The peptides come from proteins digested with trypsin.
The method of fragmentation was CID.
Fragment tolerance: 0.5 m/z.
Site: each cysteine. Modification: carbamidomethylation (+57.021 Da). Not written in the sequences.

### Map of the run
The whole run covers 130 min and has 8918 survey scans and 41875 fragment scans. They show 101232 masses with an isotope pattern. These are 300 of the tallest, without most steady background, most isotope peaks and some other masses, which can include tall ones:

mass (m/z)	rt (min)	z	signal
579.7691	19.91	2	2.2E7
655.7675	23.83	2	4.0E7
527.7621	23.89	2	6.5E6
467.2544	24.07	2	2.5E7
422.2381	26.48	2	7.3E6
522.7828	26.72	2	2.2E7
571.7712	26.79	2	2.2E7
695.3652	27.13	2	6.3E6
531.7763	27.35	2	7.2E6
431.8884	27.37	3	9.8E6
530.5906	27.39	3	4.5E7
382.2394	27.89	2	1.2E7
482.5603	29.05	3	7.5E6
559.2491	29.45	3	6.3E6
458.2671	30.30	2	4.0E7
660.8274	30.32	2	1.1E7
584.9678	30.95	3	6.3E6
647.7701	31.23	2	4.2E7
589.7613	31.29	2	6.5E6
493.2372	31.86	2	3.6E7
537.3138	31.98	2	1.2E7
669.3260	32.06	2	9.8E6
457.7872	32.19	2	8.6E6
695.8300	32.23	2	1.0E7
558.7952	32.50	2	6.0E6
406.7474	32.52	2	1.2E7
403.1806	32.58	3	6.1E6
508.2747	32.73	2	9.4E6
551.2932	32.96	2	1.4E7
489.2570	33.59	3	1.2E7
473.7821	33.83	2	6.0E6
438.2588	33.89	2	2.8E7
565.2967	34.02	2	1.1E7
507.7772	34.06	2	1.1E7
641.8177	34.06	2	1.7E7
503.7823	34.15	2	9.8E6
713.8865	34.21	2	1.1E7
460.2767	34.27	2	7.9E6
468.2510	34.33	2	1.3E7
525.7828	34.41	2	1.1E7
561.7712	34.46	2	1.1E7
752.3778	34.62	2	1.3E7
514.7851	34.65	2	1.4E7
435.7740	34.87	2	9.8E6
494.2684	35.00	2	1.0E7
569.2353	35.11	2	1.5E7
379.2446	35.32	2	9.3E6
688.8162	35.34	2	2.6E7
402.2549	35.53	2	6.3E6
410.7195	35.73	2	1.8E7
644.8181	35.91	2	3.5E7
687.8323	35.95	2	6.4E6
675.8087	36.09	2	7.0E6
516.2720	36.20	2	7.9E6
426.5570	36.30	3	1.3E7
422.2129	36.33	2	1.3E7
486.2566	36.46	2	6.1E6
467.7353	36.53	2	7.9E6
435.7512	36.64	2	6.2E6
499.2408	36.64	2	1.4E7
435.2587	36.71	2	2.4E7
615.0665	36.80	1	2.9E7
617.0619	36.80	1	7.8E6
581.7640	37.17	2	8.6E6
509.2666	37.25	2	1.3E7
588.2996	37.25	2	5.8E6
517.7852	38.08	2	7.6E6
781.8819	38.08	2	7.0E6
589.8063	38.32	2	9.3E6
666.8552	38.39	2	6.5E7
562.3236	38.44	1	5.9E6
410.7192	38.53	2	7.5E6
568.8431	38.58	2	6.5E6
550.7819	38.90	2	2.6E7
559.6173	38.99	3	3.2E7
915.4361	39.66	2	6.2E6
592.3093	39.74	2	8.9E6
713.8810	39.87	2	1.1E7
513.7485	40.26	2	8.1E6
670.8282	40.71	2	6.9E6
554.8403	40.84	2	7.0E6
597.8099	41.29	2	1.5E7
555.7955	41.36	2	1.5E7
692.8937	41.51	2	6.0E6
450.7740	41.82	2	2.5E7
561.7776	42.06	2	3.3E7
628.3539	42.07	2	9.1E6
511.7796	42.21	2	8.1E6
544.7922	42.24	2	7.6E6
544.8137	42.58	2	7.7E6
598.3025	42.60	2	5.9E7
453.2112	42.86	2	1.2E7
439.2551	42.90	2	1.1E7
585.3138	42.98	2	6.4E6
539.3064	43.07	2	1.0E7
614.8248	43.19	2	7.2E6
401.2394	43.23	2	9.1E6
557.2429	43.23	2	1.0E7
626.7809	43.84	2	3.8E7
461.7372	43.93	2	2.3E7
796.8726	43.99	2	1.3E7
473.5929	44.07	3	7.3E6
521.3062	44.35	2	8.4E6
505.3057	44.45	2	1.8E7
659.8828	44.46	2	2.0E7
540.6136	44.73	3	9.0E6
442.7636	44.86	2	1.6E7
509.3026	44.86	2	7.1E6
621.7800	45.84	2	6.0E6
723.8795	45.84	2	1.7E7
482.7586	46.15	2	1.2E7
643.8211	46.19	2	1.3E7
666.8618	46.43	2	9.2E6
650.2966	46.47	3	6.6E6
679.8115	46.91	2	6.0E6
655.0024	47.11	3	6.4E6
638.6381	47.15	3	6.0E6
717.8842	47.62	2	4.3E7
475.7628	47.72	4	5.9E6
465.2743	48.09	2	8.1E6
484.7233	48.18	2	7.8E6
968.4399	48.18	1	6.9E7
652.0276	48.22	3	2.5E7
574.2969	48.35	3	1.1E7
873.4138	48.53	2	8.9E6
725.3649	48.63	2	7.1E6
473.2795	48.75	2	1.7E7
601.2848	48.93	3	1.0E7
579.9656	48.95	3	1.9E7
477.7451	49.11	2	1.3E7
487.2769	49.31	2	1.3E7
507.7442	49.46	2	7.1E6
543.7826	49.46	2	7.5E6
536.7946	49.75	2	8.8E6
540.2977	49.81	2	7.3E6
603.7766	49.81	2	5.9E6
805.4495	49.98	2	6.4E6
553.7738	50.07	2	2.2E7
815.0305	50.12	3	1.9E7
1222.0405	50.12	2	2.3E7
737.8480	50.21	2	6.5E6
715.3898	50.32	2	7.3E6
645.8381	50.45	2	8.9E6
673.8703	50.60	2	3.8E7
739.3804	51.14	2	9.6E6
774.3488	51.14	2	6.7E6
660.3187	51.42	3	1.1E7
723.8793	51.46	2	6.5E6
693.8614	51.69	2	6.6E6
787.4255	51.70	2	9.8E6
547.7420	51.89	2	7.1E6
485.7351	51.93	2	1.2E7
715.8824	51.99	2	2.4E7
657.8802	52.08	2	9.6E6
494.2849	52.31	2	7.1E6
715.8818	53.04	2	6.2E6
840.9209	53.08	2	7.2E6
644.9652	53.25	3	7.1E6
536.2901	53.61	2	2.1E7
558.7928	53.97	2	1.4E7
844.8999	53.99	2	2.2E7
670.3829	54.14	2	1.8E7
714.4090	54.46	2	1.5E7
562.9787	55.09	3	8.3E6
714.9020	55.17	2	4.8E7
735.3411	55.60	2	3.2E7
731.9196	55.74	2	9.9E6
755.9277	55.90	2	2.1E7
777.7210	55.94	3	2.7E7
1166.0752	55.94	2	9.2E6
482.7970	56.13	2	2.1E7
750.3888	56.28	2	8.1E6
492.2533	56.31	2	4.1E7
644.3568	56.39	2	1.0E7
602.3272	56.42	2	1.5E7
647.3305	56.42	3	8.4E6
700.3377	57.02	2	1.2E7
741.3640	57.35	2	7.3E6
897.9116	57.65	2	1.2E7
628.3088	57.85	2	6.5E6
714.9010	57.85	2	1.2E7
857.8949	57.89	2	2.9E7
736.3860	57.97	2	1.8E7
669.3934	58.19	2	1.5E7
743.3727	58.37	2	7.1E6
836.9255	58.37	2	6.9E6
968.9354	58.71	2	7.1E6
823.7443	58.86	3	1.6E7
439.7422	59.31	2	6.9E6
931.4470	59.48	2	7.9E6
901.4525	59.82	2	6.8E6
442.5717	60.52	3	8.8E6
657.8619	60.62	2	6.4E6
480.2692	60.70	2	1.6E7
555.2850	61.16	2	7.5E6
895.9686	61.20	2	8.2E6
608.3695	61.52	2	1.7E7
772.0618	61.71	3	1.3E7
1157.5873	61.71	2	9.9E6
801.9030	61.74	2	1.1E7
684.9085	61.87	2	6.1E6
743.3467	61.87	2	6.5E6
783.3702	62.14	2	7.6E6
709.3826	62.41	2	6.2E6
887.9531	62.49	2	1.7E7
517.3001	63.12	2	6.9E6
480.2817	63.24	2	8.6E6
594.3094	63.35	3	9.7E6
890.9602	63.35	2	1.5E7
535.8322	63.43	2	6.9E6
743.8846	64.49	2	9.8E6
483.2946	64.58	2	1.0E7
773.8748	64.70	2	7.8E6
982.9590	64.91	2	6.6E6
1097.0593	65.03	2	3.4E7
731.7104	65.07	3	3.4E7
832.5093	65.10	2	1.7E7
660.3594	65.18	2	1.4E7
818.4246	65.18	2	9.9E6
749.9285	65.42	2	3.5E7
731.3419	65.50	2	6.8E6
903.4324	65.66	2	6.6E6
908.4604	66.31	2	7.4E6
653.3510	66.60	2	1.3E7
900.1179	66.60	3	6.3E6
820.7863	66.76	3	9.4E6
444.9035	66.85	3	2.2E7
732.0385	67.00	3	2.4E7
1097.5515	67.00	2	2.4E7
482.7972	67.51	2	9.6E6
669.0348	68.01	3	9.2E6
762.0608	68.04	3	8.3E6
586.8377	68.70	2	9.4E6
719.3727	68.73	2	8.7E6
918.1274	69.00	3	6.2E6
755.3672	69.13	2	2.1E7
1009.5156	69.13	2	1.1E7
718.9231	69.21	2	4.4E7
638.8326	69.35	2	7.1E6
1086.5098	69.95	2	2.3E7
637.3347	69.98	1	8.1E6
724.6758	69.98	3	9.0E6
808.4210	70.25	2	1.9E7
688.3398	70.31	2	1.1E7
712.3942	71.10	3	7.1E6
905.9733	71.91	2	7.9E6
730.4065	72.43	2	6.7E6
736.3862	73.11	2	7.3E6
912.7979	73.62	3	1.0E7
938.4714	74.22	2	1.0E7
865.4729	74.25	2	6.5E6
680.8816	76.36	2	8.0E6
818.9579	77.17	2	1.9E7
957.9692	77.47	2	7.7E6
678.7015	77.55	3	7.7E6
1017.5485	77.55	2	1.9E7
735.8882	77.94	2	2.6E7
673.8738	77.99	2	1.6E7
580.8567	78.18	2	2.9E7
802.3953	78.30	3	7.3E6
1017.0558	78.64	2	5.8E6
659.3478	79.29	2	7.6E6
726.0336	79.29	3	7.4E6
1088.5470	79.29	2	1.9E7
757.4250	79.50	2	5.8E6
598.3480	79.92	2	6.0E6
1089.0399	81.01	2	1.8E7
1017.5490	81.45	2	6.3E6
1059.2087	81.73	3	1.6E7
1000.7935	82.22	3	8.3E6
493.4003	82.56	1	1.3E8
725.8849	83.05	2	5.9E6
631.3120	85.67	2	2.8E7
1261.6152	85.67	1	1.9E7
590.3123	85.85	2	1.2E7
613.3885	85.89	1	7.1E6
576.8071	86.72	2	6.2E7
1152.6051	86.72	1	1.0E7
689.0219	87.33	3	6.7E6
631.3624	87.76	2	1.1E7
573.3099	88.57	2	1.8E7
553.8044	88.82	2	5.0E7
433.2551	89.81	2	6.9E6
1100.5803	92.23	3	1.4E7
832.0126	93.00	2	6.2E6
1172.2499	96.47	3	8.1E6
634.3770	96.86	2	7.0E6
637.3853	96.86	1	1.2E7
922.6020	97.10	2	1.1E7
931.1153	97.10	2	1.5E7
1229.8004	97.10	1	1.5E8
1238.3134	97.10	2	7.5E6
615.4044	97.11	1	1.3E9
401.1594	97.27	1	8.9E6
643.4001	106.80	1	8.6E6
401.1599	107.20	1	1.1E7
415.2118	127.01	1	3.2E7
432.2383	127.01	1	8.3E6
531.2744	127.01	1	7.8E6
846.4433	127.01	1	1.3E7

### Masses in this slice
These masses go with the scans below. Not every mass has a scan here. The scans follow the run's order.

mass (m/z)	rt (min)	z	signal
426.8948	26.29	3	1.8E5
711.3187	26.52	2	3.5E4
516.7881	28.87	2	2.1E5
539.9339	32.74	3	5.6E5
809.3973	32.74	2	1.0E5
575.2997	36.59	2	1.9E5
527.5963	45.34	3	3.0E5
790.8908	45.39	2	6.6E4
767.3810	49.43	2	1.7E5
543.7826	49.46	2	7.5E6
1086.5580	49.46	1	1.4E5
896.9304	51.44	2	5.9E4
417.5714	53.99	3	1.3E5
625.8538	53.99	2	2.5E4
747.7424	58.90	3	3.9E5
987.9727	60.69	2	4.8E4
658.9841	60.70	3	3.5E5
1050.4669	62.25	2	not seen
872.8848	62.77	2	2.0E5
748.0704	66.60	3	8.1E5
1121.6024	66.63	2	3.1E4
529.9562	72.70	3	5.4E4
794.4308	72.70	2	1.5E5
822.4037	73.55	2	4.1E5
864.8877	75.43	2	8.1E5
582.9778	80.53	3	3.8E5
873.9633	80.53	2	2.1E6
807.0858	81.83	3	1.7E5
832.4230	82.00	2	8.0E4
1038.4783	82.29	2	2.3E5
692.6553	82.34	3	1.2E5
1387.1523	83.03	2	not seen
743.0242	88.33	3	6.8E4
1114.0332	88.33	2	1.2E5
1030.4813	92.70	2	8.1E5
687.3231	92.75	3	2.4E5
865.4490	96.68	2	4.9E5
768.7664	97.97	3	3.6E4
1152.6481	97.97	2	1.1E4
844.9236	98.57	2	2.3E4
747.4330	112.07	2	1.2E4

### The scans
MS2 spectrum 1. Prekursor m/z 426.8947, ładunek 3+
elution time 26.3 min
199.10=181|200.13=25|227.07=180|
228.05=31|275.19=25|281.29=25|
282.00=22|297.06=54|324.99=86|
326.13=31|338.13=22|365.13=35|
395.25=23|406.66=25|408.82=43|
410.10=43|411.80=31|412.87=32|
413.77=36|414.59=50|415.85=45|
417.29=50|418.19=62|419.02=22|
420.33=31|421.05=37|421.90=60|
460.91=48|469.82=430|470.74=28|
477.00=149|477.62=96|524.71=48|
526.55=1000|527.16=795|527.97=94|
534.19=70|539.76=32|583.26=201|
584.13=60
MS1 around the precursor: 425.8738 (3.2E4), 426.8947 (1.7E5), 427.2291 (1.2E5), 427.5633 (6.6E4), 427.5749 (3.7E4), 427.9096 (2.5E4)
Ion assignments:
a2	199.10
b2	227.07
y7 2+	477.00
y8 2+	526.55
y9 2+	583.26
Rank 1: ILVYDNEEKR
Match probability: 0.90

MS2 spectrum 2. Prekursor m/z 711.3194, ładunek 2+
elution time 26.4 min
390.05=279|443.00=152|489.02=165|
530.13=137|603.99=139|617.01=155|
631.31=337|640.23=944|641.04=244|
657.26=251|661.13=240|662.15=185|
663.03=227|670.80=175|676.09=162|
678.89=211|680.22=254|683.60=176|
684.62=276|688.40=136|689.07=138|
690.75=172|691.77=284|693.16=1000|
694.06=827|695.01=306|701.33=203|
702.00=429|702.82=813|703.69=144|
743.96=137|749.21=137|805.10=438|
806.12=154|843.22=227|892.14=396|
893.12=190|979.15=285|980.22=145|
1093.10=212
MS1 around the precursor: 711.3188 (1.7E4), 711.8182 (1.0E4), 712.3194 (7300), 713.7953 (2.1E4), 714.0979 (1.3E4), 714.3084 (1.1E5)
Ion assignments:
y4	390.05
b4	443.00
y5	489.02
b5	530.13
y6	603.99
b6	617.01
y13 2+	640.23
y7	661.13
prec-H2O 2+	702.00
y9	805.10
y9 isotope	806.12
y10	892.14
y10 isotope	893.12
y11	979.15
y11 isotope	980.22
y12	1093.10
Rank 1: AAWNSSGSGDVGGEK
Match probability: 0.99

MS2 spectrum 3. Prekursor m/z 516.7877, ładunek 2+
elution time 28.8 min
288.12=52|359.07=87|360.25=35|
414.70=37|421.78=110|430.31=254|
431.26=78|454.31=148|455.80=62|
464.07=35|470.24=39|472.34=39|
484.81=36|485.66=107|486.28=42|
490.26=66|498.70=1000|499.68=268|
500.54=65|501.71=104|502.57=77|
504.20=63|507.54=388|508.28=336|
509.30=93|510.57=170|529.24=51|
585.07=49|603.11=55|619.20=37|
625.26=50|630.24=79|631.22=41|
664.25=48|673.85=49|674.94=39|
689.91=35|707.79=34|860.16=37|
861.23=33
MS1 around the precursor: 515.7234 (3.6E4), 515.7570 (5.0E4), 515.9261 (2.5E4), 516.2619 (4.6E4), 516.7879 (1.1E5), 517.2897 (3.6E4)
Ion assignments:
y2	288.12
y3	359.07
y8-H2O 2+	421.78
y4	430.31
y4 isotope	431.26
b5	504.20
prec-H2O 2+	507.54
y5	529.24
b6-H2O	585.07
b6	603.11
y6	630.24
y6 isotope	631.22
Rank 1: ATTETVAALR
Match probability: 0.99

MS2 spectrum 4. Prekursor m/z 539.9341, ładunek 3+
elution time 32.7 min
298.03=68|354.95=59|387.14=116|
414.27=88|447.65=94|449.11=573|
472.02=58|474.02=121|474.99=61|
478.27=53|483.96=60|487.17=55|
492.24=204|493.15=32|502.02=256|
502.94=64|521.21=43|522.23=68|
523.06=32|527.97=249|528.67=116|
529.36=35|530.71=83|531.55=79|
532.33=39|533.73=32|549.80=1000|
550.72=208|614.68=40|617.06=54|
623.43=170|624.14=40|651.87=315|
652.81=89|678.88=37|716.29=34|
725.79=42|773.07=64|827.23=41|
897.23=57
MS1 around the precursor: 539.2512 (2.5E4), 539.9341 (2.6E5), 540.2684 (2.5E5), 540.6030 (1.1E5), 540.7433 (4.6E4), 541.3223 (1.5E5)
Ion assignments:
b3-H2O	298.03
b7-H2O 2+	387.14
y8 2+	414.27
y9 2+ or a5	492.24
b9 2+	502.02
y10 2+	549.80
y11 2+	623.43
y12 2+	651.87
y13 2+	716.29
Rank 1: EGEGFDRPNEGAIVK
Match probability: 0.99

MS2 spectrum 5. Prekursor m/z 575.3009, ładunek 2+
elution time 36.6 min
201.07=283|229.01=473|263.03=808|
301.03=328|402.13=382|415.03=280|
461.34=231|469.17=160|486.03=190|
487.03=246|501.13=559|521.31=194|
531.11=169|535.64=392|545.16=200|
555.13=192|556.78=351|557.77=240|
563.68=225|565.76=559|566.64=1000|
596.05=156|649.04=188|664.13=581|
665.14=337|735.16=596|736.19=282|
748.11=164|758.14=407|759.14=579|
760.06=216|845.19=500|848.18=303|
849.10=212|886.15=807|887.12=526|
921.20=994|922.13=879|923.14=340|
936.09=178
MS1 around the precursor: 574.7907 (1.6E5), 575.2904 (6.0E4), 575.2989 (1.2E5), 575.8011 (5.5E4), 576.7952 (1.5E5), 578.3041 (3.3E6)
Ion assignments:
a2	201.07
b2	229.01
y3	402.13
b4	415.03
y8 2+	461.34
b5	486.03
y4	501.13
b6	649.04
y5	664.13
y6	735.16
y6 isotope	736.19
b7	748.11
y8	921.20
Rank 1: LDGEAYVNIR
Match probability: 0.99

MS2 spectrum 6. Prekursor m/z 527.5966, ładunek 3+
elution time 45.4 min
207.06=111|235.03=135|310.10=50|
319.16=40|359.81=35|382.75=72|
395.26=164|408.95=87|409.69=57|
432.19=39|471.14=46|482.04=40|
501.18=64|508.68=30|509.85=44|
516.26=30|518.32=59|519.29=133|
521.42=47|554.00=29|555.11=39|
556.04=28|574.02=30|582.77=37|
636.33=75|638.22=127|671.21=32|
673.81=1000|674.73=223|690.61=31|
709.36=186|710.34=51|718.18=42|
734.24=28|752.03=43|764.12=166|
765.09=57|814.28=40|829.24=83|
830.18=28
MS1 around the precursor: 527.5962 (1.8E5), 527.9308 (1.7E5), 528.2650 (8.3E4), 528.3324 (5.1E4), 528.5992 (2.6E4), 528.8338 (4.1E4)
Ion assignments:
a2	207.06
b2	235.03
y2	310.10
b6 2+	359.81
y6 2+	382.75
b7 2+	408.95
y7 2+	432.19
b11 2+	636.33
y10 2+	638.22
y11 2+	673.81
b6	718.18
y6	764.12
y6 isotope	765.09
Rank 1: YAAFQHVPLDEYK
Match probability: 0.99

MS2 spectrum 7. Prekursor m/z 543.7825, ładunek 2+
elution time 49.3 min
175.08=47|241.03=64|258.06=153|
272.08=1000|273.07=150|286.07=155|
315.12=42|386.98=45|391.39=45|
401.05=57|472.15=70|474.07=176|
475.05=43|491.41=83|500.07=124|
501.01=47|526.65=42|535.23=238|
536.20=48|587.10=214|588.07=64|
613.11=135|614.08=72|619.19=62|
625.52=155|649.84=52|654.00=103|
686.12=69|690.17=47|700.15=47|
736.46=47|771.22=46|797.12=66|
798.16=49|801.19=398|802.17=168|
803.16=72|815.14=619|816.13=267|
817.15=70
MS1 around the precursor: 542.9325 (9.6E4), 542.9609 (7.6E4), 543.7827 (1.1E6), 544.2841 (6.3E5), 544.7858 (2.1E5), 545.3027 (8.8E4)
Ion assignments:
a2	258.06
y2	272.08
b2	286.07
y3	386.98
a4	472.15
y4	474.07
y4 isotope	475.05
b4	500.07
b4 isotope	501.01
y5	587.10
y5 isotope	588.07
b5	613.11
b5 isotope	614.08
y6	686.12
b6	700.15
b7-H2O	797.12
y7	801.19
y7 isotope	802.17
b7	815.14
b7 isotope	816.13
Rank 1: WVDVLSDPR
Match probability: 0.99

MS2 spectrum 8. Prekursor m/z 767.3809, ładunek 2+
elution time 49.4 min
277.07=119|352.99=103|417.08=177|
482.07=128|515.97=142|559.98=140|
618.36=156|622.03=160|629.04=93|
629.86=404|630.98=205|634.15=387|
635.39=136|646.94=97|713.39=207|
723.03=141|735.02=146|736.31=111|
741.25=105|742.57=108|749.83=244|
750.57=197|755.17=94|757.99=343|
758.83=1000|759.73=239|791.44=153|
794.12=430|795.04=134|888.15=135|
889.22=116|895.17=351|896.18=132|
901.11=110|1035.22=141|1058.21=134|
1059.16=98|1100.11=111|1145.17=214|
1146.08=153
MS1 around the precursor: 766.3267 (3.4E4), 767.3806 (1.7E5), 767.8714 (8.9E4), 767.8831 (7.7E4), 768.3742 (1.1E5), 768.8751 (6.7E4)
Ion assignments:
b3-NH3	352.99
y3	417.08
b4-NH3	482.07
y4	515.97
b5-NH3	629.04
prec-H2O 2+	757.99
y7	888.15
y8	1035.22
b9-NH3	1100.11
Rank 1: QIQEFQEDVLER
Match probability: 0.90

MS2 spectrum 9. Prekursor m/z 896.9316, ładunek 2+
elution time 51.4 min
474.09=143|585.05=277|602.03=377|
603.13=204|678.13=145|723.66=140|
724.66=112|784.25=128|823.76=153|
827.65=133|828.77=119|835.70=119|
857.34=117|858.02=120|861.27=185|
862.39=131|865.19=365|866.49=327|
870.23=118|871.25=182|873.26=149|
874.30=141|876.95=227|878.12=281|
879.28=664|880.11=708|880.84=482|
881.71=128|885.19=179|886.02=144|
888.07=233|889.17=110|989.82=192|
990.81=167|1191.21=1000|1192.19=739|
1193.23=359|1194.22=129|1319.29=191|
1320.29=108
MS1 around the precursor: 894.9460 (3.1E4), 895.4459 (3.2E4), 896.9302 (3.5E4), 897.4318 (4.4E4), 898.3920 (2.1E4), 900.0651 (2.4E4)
Ion assignments:
b4	474.09
b5-NH3	585.05
b5	602.03
y6	678.13
y8	878.12
y11	1191.21
y11 isotope	1192.19
y12	1319.29
y12 isotope	1320.29
Rank 1: VM[Oxidation]NLQPSEAEAGFDIR
Match probability: 0.30
Other contenders: another sequence or form 0.70

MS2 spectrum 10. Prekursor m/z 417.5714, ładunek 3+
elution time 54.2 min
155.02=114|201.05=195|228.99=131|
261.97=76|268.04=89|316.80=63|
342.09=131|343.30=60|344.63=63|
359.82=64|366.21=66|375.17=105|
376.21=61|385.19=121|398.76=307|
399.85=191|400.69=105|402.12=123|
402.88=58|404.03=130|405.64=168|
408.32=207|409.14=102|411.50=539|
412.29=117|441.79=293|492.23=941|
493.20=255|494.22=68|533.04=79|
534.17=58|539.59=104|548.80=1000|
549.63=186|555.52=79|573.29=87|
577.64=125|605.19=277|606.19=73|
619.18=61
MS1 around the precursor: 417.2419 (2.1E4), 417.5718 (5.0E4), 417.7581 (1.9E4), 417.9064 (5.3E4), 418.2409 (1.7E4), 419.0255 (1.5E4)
Ion assignments:
b2	155.02
y2	261.97
b3	268.04
y5 2+	316.80
y3	375.17
y6 2+	385.19
y10 3+	398.76
prec-H2O 3+	411.50
y7 2+	441.79
y8 2+	492.23
y9 2+	548.80
b6	619.18
Rank 1: GPLTLHWALSR
Match probability: 0.99

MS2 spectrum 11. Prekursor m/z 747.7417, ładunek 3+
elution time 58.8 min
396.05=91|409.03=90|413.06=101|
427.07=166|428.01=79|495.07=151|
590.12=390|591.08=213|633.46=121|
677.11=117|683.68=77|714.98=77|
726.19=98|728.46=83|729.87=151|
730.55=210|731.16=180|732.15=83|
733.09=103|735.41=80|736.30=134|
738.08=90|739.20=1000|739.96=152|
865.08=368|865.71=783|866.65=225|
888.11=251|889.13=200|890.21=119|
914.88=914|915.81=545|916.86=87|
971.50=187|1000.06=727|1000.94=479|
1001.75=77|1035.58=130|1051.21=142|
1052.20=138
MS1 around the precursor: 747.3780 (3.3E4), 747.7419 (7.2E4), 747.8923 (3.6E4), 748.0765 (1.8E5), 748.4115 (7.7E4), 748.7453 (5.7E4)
Ion assignments:
b5	413.06
b13 2+	677.11
y14 2+	735.41
y16 2+	865.71
y17 2+	914.88
y18 2+	971.50
y19 2+	1000.06
y20 2+	1035.58
Rank 1: NGAGLVPYELLKPTSEPGVTAK
Match probability: 0.90

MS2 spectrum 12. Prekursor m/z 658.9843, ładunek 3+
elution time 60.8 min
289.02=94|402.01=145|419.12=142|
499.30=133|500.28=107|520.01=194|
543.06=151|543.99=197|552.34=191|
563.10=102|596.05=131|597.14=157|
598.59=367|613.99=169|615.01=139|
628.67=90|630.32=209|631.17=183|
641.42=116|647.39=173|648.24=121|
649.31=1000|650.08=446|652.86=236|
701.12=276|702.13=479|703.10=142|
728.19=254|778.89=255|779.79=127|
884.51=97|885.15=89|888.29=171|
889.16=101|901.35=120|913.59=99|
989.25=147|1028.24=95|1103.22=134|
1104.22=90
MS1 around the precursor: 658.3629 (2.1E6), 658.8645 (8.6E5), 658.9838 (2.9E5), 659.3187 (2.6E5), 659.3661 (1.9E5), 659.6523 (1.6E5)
Ion assignments:
a3 or y3-NH3	402.01
y3	419.12
b8 2+	499.30
y4	520.01
b4	543.06
b9 2+	563.10
b10 2+	598.59
prec-H2O 3+	652.86
b12 2+	728.19
b13 2+	778.89
Rank 1: HEYLPEDLQAMQTPFR
Match probability: 0.99

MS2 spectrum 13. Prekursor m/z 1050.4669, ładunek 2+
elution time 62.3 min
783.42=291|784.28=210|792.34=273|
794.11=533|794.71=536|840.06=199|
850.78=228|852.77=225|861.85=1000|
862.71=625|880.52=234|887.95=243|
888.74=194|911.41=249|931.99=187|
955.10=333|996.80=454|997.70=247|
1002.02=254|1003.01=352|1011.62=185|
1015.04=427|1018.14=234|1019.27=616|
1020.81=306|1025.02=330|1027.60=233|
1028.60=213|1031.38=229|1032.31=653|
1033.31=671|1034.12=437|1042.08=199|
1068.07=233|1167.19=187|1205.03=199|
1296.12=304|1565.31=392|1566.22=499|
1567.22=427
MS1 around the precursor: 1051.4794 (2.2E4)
Ion assignments:
y7	840.06
y15-H2O 2+	852.77
y15 2+	861.85
y16 2+	911.41
y8	955.10
b9	1032.31
y9	1068.07
y10	1167.19
y11	1296.12
Rank 1: YDVPTDIEVLDM[Oxidation]CDTAAR
Match probability: 0.90

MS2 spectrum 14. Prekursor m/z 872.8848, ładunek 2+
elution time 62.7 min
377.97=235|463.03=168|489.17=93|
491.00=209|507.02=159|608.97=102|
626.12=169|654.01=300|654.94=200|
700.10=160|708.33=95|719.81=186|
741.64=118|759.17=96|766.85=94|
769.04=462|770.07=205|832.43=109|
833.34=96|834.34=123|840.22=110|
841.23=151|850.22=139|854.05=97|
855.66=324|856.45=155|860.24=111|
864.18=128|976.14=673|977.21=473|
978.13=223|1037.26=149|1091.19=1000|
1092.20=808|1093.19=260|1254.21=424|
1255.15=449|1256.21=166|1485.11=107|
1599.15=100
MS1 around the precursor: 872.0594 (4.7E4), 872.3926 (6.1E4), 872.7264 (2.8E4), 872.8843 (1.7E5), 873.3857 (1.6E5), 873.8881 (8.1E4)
Ion assignments:
b3	377.97
a4	463.03
b4	491.00
a5	626.12
b5	654.01
y12 2+	741.64
b6	769.04
b6 isotope	770.07
y8	976.14
y8 isotope	977.21
y9	1091.19
y9 isotope	1092.20
y10	1254.21
b12	1485.11
Rank 1: FDDLYDPM[Oxidation]EDLDIK
Match probability: 0.99

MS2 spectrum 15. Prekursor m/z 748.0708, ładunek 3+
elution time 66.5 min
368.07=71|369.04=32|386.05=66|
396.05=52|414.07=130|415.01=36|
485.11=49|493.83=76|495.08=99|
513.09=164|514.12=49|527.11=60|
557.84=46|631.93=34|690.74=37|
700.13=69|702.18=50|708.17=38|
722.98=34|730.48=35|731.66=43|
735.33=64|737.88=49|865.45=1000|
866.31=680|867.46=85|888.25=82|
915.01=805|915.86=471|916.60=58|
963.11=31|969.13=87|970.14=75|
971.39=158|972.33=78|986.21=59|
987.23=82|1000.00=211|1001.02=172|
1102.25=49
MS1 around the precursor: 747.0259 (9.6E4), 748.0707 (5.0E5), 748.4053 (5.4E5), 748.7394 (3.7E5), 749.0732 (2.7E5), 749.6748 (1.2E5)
Against scan 11, this peptide measures about 0.99 Da heavier. The peaks in common include that scan's y14 2+, y16 2+, y17 2+, y18 2+ and y19 2+.
Ion assignments:
b5-H2O	396.05
b5	414.07
b5 isotope	415.01
y10 2+	493.83
b6-H2O	495.08
b6	513.09
b6 isotope	514.12
y11 2+	557.84
y14 2+	735.33
y16 2+	865.45
y17 2+	915.01
y18 2+	971.39
y10	986.21
y19 2+	1000.00
Rank 1: N[Deamidated]GAGLVPYELLKPTSEPGVTAK
Match probability: 0.85
Other contenders: another sequence or form 0.15

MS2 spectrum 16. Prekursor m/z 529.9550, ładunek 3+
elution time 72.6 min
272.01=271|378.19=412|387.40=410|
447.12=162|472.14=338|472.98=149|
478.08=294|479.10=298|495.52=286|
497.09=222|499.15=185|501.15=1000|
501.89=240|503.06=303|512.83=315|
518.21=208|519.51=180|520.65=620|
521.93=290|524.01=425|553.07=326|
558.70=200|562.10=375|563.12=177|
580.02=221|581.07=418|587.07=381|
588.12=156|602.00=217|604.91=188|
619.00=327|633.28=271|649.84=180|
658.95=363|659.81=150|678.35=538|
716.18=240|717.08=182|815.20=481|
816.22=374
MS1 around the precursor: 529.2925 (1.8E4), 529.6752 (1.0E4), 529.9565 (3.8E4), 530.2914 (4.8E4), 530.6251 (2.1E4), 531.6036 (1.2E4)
Ion assignments:
y2	272.01
y6 2+	387.40
y4	472.14
b8 2+	501.15
y8 2+	518.21
prec-H2O 3+	524.01
b5	553.07
b9 2+	558.70
y5	587.07
y5 isotope	588.12
b10 2+	602.00
b11-H2O 2+	649.84
b11 2+	658.95
b6	716.18
b7	815.20
Rank 1: LPTQLYVWDSLPR
Match probability: 0.98

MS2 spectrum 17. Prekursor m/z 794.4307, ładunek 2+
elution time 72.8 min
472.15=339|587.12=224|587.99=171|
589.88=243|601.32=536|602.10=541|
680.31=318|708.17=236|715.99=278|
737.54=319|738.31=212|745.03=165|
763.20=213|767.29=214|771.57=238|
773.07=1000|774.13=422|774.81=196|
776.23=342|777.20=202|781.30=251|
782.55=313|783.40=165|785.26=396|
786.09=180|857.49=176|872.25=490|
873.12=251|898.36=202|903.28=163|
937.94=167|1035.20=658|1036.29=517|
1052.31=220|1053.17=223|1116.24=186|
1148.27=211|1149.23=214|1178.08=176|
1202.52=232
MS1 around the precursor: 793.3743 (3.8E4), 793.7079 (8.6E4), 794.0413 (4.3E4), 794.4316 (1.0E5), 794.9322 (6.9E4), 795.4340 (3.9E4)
The same neutral mass as scan 16, in a different charge state and at about the same time. Recurring here: scan 16's b6, y4 and y5.
Ion assignments:
y4	472.15
y5	587.12
b6	715.99
y12 2+	737.54
y6	773.07
y6 isotope	774.13
prec-H2O 2+	785.26
y7	872.25
y7 isotope	873.12
y8	1035.20
y8 isotope	1036.29
b9	1116.24
y9	1148.27
Rank 1: LPTQLYVWDSLPR
Match probability: 0.99

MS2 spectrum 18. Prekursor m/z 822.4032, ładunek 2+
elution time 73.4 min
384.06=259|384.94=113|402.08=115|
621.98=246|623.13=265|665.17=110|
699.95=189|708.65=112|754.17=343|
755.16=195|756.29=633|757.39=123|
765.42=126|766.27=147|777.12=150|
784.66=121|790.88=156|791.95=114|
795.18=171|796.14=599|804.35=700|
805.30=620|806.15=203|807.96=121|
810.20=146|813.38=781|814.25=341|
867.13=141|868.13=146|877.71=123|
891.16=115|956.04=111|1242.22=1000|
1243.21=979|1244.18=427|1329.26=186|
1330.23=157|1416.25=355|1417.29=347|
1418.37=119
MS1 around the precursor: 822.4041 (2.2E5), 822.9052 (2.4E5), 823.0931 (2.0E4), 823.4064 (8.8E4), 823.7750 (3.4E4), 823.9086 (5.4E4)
Ion assignments:
b4-H2O	384.06
b4	402.08
y5	623.13
y11 2+	665.17
y12 2+	708.65
y6	754.17
y6 isotope	755.16
b7	777.12
prec-H2O 2+	813.38
y7	867.13
y10	1242.22
y10 isotope	1243.21
y11	1329.26
y11 isotope	1330.23
y12	1416.25
y12 isotope	1417.29
Rank 1: INSSPYDIMAELYK
Match probability: 0.99

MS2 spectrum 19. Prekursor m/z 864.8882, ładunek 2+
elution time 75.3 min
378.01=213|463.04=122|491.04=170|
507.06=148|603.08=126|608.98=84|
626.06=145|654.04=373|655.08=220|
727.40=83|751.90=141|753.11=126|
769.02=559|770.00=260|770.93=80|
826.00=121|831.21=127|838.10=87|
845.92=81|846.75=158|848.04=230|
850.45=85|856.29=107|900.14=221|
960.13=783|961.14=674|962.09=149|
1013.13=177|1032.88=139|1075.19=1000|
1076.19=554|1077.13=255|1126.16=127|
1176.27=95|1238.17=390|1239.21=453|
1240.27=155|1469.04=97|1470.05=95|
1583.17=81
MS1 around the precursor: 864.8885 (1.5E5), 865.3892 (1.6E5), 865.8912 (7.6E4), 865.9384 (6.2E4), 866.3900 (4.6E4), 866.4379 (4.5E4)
Relative to scan 14, the neutral mass is about 15.99 Da lighter. The peaks in common include that scan's b3, b4, b5 and b6. Shifted by that mass: that scan's y8 to 960.13, y9 to 1075.19, y10 to 1238.17.
Ion assignments:
b3	378.01
a4	463.04
b4	491.04
y5	603.08
a5	626.06
b5	654.04
b6	769.02
b6 isotope	770.00
a7	838.10
b7-H2O	848.04
y8	960.13
y9	1075.19
y9 isotope	1076.19
b9	1126.16
y10	1238.17
Rank 1: FDDLYDPMEDLDIK
Match probability: 0.90

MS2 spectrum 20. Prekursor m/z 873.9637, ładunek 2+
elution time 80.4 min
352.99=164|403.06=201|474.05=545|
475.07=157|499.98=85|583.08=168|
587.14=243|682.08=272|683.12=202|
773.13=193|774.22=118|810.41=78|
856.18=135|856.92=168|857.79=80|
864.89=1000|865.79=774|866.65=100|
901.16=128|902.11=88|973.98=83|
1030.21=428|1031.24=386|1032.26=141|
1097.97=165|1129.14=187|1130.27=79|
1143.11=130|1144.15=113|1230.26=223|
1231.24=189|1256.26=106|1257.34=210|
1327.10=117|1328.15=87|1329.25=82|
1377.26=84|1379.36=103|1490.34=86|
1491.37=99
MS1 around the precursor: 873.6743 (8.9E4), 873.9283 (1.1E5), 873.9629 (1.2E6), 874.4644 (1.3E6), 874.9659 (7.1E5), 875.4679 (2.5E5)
Ion assignments:
b3-NH3	352.99
y3	403.06
y4	474.05
y4 isotope	475.07
b4-NH3	499.98
y5	587.14
y6	773.13
y6 isotope	774.22
y13 2+	810.41
prec-H2O 2+	864.89
y7	901.16
y7 isotope	902.11
y8	1030.21
y9	1129.14
y9 isotope	1130.27
y10	1230.26
y10 isotope	1231.24
b10-NH3	1256.26
y11	1377.26
y12	1490.34
y12 isotope	1491.37
Rank 1: QQLFTVEQWLALDR
Match probability: 0.99

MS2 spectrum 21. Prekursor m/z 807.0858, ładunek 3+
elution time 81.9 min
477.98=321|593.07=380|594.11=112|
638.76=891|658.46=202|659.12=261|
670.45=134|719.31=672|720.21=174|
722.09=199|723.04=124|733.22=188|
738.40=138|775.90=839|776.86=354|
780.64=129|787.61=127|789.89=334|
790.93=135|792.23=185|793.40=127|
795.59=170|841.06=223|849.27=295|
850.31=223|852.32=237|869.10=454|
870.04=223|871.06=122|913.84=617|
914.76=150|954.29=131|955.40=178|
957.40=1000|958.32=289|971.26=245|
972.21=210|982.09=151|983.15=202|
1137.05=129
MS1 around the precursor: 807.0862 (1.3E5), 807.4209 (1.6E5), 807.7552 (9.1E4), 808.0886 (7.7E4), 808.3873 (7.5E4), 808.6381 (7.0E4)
Ion assignments:
y4	477.98
y5	593.07
y5 isotope	594.11
b13 2+	719.31
y6	722.09
y13 2+	733.22
b14 2+	775.90
y14 2+	789.89
b15 2+	849.27
y7	869.10
y7 isotope	870.04
b16 2+	913.84
b8	954.29
b17 2+	971.26
b20 2+	1137.05
Rank 1: RDEDLLVLPTDAVLFEDPSFK
Match probability: 0.90

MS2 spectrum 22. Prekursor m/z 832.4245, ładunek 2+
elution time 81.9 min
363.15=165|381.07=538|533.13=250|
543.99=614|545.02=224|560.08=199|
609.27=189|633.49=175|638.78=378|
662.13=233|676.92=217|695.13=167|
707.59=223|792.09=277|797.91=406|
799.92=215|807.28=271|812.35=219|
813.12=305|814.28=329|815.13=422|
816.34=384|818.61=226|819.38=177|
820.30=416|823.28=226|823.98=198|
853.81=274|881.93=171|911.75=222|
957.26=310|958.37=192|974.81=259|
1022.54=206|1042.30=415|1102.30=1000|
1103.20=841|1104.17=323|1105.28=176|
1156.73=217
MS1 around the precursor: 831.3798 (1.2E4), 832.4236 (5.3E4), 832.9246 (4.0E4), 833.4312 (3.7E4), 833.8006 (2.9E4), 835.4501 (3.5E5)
Ion assignments: nothing assigned
Rank 1: unassigned

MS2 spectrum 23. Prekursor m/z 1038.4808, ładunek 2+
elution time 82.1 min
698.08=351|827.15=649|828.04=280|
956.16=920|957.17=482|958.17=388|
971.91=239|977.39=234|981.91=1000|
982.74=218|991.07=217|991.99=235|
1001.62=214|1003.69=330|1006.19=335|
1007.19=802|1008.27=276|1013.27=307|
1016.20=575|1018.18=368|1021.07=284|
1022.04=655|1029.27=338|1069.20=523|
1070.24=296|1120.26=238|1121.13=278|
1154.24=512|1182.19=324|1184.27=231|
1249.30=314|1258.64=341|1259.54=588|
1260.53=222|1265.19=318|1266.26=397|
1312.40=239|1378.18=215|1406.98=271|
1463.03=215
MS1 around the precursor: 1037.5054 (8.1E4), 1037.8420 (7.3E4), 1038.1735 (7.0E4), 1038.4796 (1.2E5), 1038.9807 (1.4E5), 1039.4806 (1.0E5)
Ion assignments:
y6	698.08
y7	827.15
y7 isotope	828.04
y8	956.16
y8 isotope	957.17
b9	1007.19
b9 isotope	1008.27
prec-H2O 2+	1029.27
y9	1069.20
y9 isotope	1070.24
b10	1120.26
y10	1182.19
b11	1249.30
Rank 1: ATGQEYDELLEEFM[Oxidation]SAVK
Match probability: 0.90

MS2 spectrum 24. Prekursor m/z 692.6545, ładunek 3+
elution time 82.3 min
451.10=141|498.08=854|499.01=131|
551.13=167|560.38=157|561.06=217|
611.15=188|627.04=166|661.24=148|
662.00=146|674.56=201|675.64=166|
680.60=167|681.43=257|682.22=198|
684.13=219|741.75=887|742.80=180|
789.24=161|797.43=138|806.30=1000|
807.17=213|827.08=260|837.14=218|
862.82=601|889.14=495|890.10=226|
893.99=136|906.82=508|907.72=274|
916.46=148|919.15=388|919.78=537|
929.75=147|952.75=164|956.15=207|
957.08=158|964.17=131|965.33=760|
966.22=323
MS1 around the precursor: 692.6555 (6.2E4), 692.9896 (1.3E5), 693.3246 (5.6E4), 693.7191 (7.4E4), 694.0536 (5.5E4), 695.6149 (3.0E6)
Ion assignments:
y5	551.13
y7	827.08
b8	893.99
b16-H2O 2+	906.82
y16 2+	952.75
y8	956.15
y8 isotope	957.08
b17 2+	965.33
Rank 1: ATGQEYDELLEEFM[Oxidation]SAVK
Match probability: 0.90

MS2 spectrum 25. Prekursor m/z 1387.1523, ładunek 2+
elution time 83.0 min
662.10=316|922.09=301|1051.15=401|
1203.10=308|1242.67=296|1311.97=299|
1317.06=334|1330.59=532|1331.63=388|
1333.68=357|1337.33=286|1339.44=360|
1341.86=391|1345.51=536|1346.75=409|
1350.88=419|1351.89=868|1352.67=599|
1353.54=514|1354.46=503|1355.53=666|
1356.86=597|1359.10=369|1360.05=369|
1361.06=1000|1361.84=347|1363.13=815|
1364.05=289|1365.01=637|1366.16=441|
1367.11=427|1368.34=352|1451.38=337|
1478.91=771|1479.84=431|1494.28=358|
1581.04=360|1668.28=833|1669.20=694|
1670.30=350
Ion assignments:
y6	662.10
y8	922.09
y9	1051.15
y24 2+	1330.59
y13	1494.28
y15	1668.28
y15 isotope	1669.20
Rank 1: IYAEAIEDTVSSEDAQELFDIASEK
Match probability: 0.90

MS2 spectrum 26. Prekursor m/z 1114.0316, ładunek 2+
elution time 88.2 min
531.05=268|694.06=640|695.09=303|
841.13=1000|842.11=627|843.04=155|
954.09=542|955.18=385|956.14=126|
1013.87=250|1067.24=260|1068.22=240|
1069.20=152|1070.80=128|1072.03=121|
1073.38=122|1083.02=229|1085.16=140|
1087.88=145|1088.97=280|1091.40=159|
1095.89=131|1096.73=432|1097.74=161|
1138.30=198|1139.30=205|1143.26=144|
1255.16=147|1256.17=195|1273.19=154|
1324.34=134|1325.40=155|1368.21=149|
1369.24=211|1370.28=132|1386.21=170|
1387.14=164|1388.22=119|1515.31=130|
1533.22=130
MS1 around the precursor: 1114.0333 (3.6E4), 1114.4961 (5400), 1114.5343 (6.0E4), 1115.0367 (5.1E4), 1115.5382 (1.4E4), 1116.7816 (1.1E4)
Ion assignments:
y4	531.05
y5	694.06
y5 isotope	695.09
y6	841.13
y6 isotope	842.11
y7	954.09
y7 isotope	955.18
y16 2+	1013.87
y8	1067.24
b9	1088.97
y9	1138.30
b10-NH3	1143.26
b11-H2O	1255.16
b11-NH3	1256.17
b11	1273.19
y10	1324.34
b12-NH3	1369.24
b12-NH3 isotope	1370.28
b12	1386.21
b12 isotope	1387.14
b13-H2O	1515.31
Rank 1: SITGDWNEWALLFYNQNR
Match probability: 0.99

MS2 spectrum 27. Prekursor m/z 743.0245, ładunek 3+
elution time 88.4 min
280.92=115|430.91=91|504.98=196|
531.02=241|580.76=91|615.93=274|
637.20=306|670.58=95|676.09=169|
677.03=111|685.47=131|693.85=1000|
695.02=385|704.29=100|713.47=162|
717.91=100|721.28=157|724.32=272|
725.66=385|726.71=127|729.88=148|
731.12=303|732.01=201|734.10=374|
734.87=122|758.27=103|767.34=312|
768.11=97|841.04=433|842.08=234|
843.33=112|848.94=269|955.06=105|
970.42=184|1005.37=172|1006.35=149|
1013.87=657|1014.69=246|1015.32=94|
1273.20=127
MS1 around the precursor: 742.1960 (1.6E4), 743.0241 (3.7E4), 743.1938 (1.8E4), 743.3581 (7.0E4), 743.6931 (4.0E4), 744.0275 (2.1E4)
Same neutral mass as scan 26, at another charge and at about the same time. The peaks in common include scan 26's b11, y4, y6 and y16 2+.
Ion assignments:
y4	531.02
b10 2+	580.76
b11 2+	637.20
y5-H2O	676.09
b12 2+ or y5	693.85
b13-H2O 2+	758.27
b13 2+	767.34
y6	841.04
y6 isotope	842.08
b14 2+	848.94
y16 2+	1013.87
b11	1273.20
Rank 1: SITGDWNEWALLFYNQNR
Match probability: 0.90

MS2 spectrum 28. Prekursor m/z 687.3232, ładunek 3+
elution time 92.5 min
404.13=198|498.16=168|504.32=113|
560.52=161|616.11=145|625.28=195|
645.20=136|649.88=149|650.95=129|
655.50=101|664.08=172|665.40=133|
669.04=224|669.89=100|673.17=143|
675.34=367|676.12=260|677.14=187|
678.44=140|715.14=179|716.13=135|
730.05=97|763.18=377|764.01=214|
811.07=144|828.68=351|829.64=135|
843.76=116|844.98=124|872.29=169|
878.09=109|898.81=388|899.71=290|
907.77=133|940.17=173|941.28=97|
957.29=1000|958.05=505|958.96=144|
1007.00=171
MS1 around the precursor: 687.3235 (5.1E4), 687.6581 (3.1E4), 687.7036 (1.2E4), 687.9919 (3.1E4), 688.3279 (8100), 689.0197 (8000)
Against scan 24, this peptide measures about 15.99 Da lighter. Moved by the same mass, divided by the ion's charge: scan 24's b17 2+ to 957.29, y7 to 811.07, y8 to 940.17.
Ion assignments:
y4	404.13
b9 2+	504.32
b10 2+	560.52
b11-H2O 2+	616.11
b11 2+	625.28
b6	649.88
y6-H2O	664.08
b13 2+	763.18
y7	811.07
b14 2+	828.68
b15 2+	872.29
b16-H2O 2+	898.81
b16 2+	907.77
y8	940.17
y8 isotope	941.28
b17 2+	957.29
b9	1007.00
Rank 1: ATGQEYDELLEEFMSAVK
Match probability: 0.90

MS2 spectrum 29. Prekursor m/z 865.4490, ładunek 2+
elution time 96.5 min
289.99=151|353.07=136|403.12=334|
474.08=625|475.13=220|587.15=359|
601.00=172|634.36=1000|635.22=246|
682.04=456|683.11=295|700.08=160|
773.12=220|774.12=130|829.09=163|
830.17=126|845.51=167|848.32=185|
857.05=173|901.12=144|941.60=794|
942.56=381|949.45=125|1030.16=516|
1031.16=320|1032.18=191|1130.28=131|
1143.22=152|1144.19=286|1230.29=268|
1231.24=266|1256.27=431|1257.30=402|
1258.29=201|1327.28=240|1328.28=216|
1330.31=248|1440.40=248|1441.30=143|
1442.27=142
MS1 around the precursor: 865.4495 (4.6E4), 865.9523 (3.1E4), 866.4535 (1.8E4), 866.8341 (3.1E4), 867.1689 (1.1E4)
Against scan 20, the neutral mass is about 17.03 Da lighter. Recurring here: scan 20's y3, y4, y5, y6, y7, y8 and y10.
Ion assignments:
y2	289.99
b3	353.07
y3	403.12
y4	474.08
y4 isotope	475.13
y5	587.15
b5	601.00
b6-H2O	682.04
b6	700.08
y6	773.12
y6 isotope	774.12
b7	829.09
y7	901.12
y8	1030.16
y8 isotope	1031.16
b9	1143.22
y10	1230.29
b10	1256.27
b10 isotope	1257.30
b11	1327.28
b11 isotope	1328.28
b12	1440.40
b12 isotope	1441.30
Rank 1: [Gln->pyro-Glu]-QQLFTVEQWLALDR
Match probability: 0.99

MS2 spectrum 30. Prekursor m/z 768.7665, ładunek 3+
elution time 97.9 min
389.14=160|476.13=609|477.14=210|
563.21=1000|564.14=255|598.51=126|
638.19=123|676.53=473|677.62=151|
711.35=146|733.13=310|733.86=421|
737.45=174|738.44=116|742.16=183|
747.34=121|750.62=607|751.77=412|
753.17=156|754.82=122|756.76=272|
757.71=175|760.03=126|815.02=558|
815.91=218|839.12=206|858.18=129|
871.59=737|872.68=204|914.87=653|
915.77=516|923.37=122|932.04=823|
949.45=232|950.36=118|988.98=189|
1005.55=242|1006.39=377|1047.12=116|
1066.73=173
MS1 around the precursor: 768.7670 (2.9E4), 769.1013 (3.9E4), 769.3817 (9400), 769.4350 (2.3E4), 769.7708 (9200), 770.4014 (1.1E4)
Ion assignments:
y3	389.14
y4	476.13
y4 isotope	477.14
y5	563.21
y5 isotope	564.14
y6 or b12 2+	676.53
b13 2+	733.86
b14 2+	815.02
y7	839.12
b15 2+	871.59
b16 2+	914.87
y16 2+	932.04
b17-H2O 2+	949.45
Rank 1: LVNDSLQDQLLLLYLSSITR
Match probability: 0.90

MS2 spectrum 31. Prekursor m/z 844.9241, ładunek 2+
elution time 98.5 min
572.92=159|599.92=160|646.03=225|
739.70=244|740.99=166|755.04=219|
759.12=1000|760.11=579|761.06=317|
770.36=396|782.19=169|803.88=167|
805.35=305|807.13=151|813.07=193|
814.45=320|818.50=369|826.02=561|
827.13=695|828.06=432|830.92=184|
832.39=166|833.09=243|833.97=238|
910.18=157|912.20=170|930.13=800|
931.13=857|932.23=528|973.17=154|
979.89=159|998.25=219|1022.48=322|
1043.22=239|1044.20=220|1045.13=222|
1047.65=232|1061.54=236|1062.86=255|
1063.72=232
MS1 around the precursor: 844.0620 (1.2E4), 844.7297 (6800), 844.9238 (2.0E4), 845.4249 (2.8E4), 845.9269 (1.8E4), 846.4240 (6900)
Ion assignments: nothing assigned
Rank 1: no peptide assigned

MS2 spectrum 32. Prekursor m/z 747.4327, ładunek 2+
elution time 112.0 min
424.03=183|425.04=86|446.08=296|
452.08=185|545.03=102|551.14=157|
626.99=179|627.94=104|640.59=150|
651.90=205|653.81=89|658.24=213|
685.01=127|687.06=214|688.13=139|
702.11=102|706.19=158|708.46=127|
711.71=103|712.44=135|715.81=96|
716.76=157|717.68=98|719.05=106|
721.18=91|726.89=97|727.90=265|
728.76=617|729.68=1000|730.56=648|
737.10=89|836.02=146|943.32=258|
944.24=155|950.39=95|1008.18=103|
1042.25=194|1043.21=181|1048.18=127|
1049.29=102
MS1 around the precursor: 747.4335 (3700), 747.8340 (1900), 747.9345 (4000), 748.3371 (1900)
Ion assignments:
a5	424.03
y4	446.08
b5	452.08
y5	545.03
b6	551.14
y6	658.24
b8	737.10
y9	943.32
y9 isotope	944.24
Rank 1: [Gln->pyro-Glu]-QGLGIVDAVLVALDK
Match probability: 0.90

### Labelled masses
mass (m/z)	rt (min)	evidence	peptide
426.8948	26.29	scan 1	ILVYDNEEKR
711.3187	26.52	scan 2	AAWNSSGSGDVGGEK
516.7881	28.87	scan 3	ATTETVAALR
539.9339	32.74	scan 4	EGEGFDRPNEGAIVK
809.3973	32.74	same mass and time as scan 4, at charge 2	EGEGFDRPNEGAIVK
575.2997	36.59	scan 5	LDGEAYVNIR
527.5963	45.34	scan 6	YAAFQHVPLDEYK
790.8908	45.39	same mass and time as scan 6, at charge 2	YAAFQHVPLDEYK
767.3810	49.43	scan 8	QIQEFQEDVLER
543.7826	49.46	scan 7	WVDVLSDPR
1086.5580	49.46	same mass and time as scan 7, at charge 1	WVDVLSDPR
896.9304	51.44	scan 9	VM[Oxidation]NLQPSEAEAGFDIR (only a guess)
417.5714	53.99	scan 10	GPLTLHWALSR
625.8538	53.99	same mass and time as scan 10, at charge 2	GPLTLHWALSR
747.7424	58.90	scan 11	NGAGLVPYELLKPTSEPGVTAK
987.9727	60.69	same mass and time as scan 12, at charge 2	HEYLPEDLQAMQTPFR
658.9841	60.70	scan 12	HEYLPEDLQAMQTPFR
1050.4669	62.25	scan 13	YDVPTDIEVLDM[Oxidation]CDTAAR
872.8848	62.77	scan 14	FDDLYDPM[Oxidation]EDLDIK
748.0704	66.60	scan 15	N[Deamidated]GAGLVPYELLKPTSEPGVTAK
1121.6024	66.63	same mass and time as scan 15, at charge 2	N[Deamidated]GAGLVPYELLKPTSEPGVTAK
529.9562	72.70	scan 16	LPTQLYVWDSLPR
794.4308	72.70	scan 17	LPTQLYVWDSLPR
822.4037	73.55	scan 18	INSSPYDIMAELYK
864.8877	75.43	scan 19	FDDLYDPMEDLDIK
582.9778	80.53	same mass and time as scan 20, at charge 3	QQLFTVEQWLALDR
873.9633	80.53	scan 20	QQLFTVEQWLALDR
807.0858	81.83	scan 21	RDEDLLVLPTDAVLFEDPSFK
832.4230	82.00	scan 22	unknown
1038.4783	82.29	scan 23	ATGQEYDELLEEFM[Oxidation]SAVK
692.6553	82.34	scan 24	ATGQEYDELLEEFM[Oxidation]SAVK
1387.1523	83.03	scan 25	IYAEAIEDTVSSEDAQELFDIASEK
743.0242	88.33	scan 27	SITGDWNEWALLFYNQNR
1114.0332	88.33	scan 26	SITGDWNEWALLFYNQNR
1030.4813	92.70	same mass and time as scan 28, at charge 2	ATGQEYDELLEEFMSAVK
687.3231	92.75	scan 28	ATGQEYDELLEEFMSAVK
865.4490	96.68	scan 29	[Gln->pyro-Glu]-QQLFTVEQWLALDR
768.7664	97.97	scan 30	LVNDSLQDQLLLLYLSSITR
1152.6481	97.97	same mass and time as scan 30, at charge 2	LVNDSLQDQLLLLYLSSITR
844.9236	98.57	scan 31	unknown
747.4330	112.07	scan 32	[Gln->pyro-Glu]-QGLGIVDAVLVALDK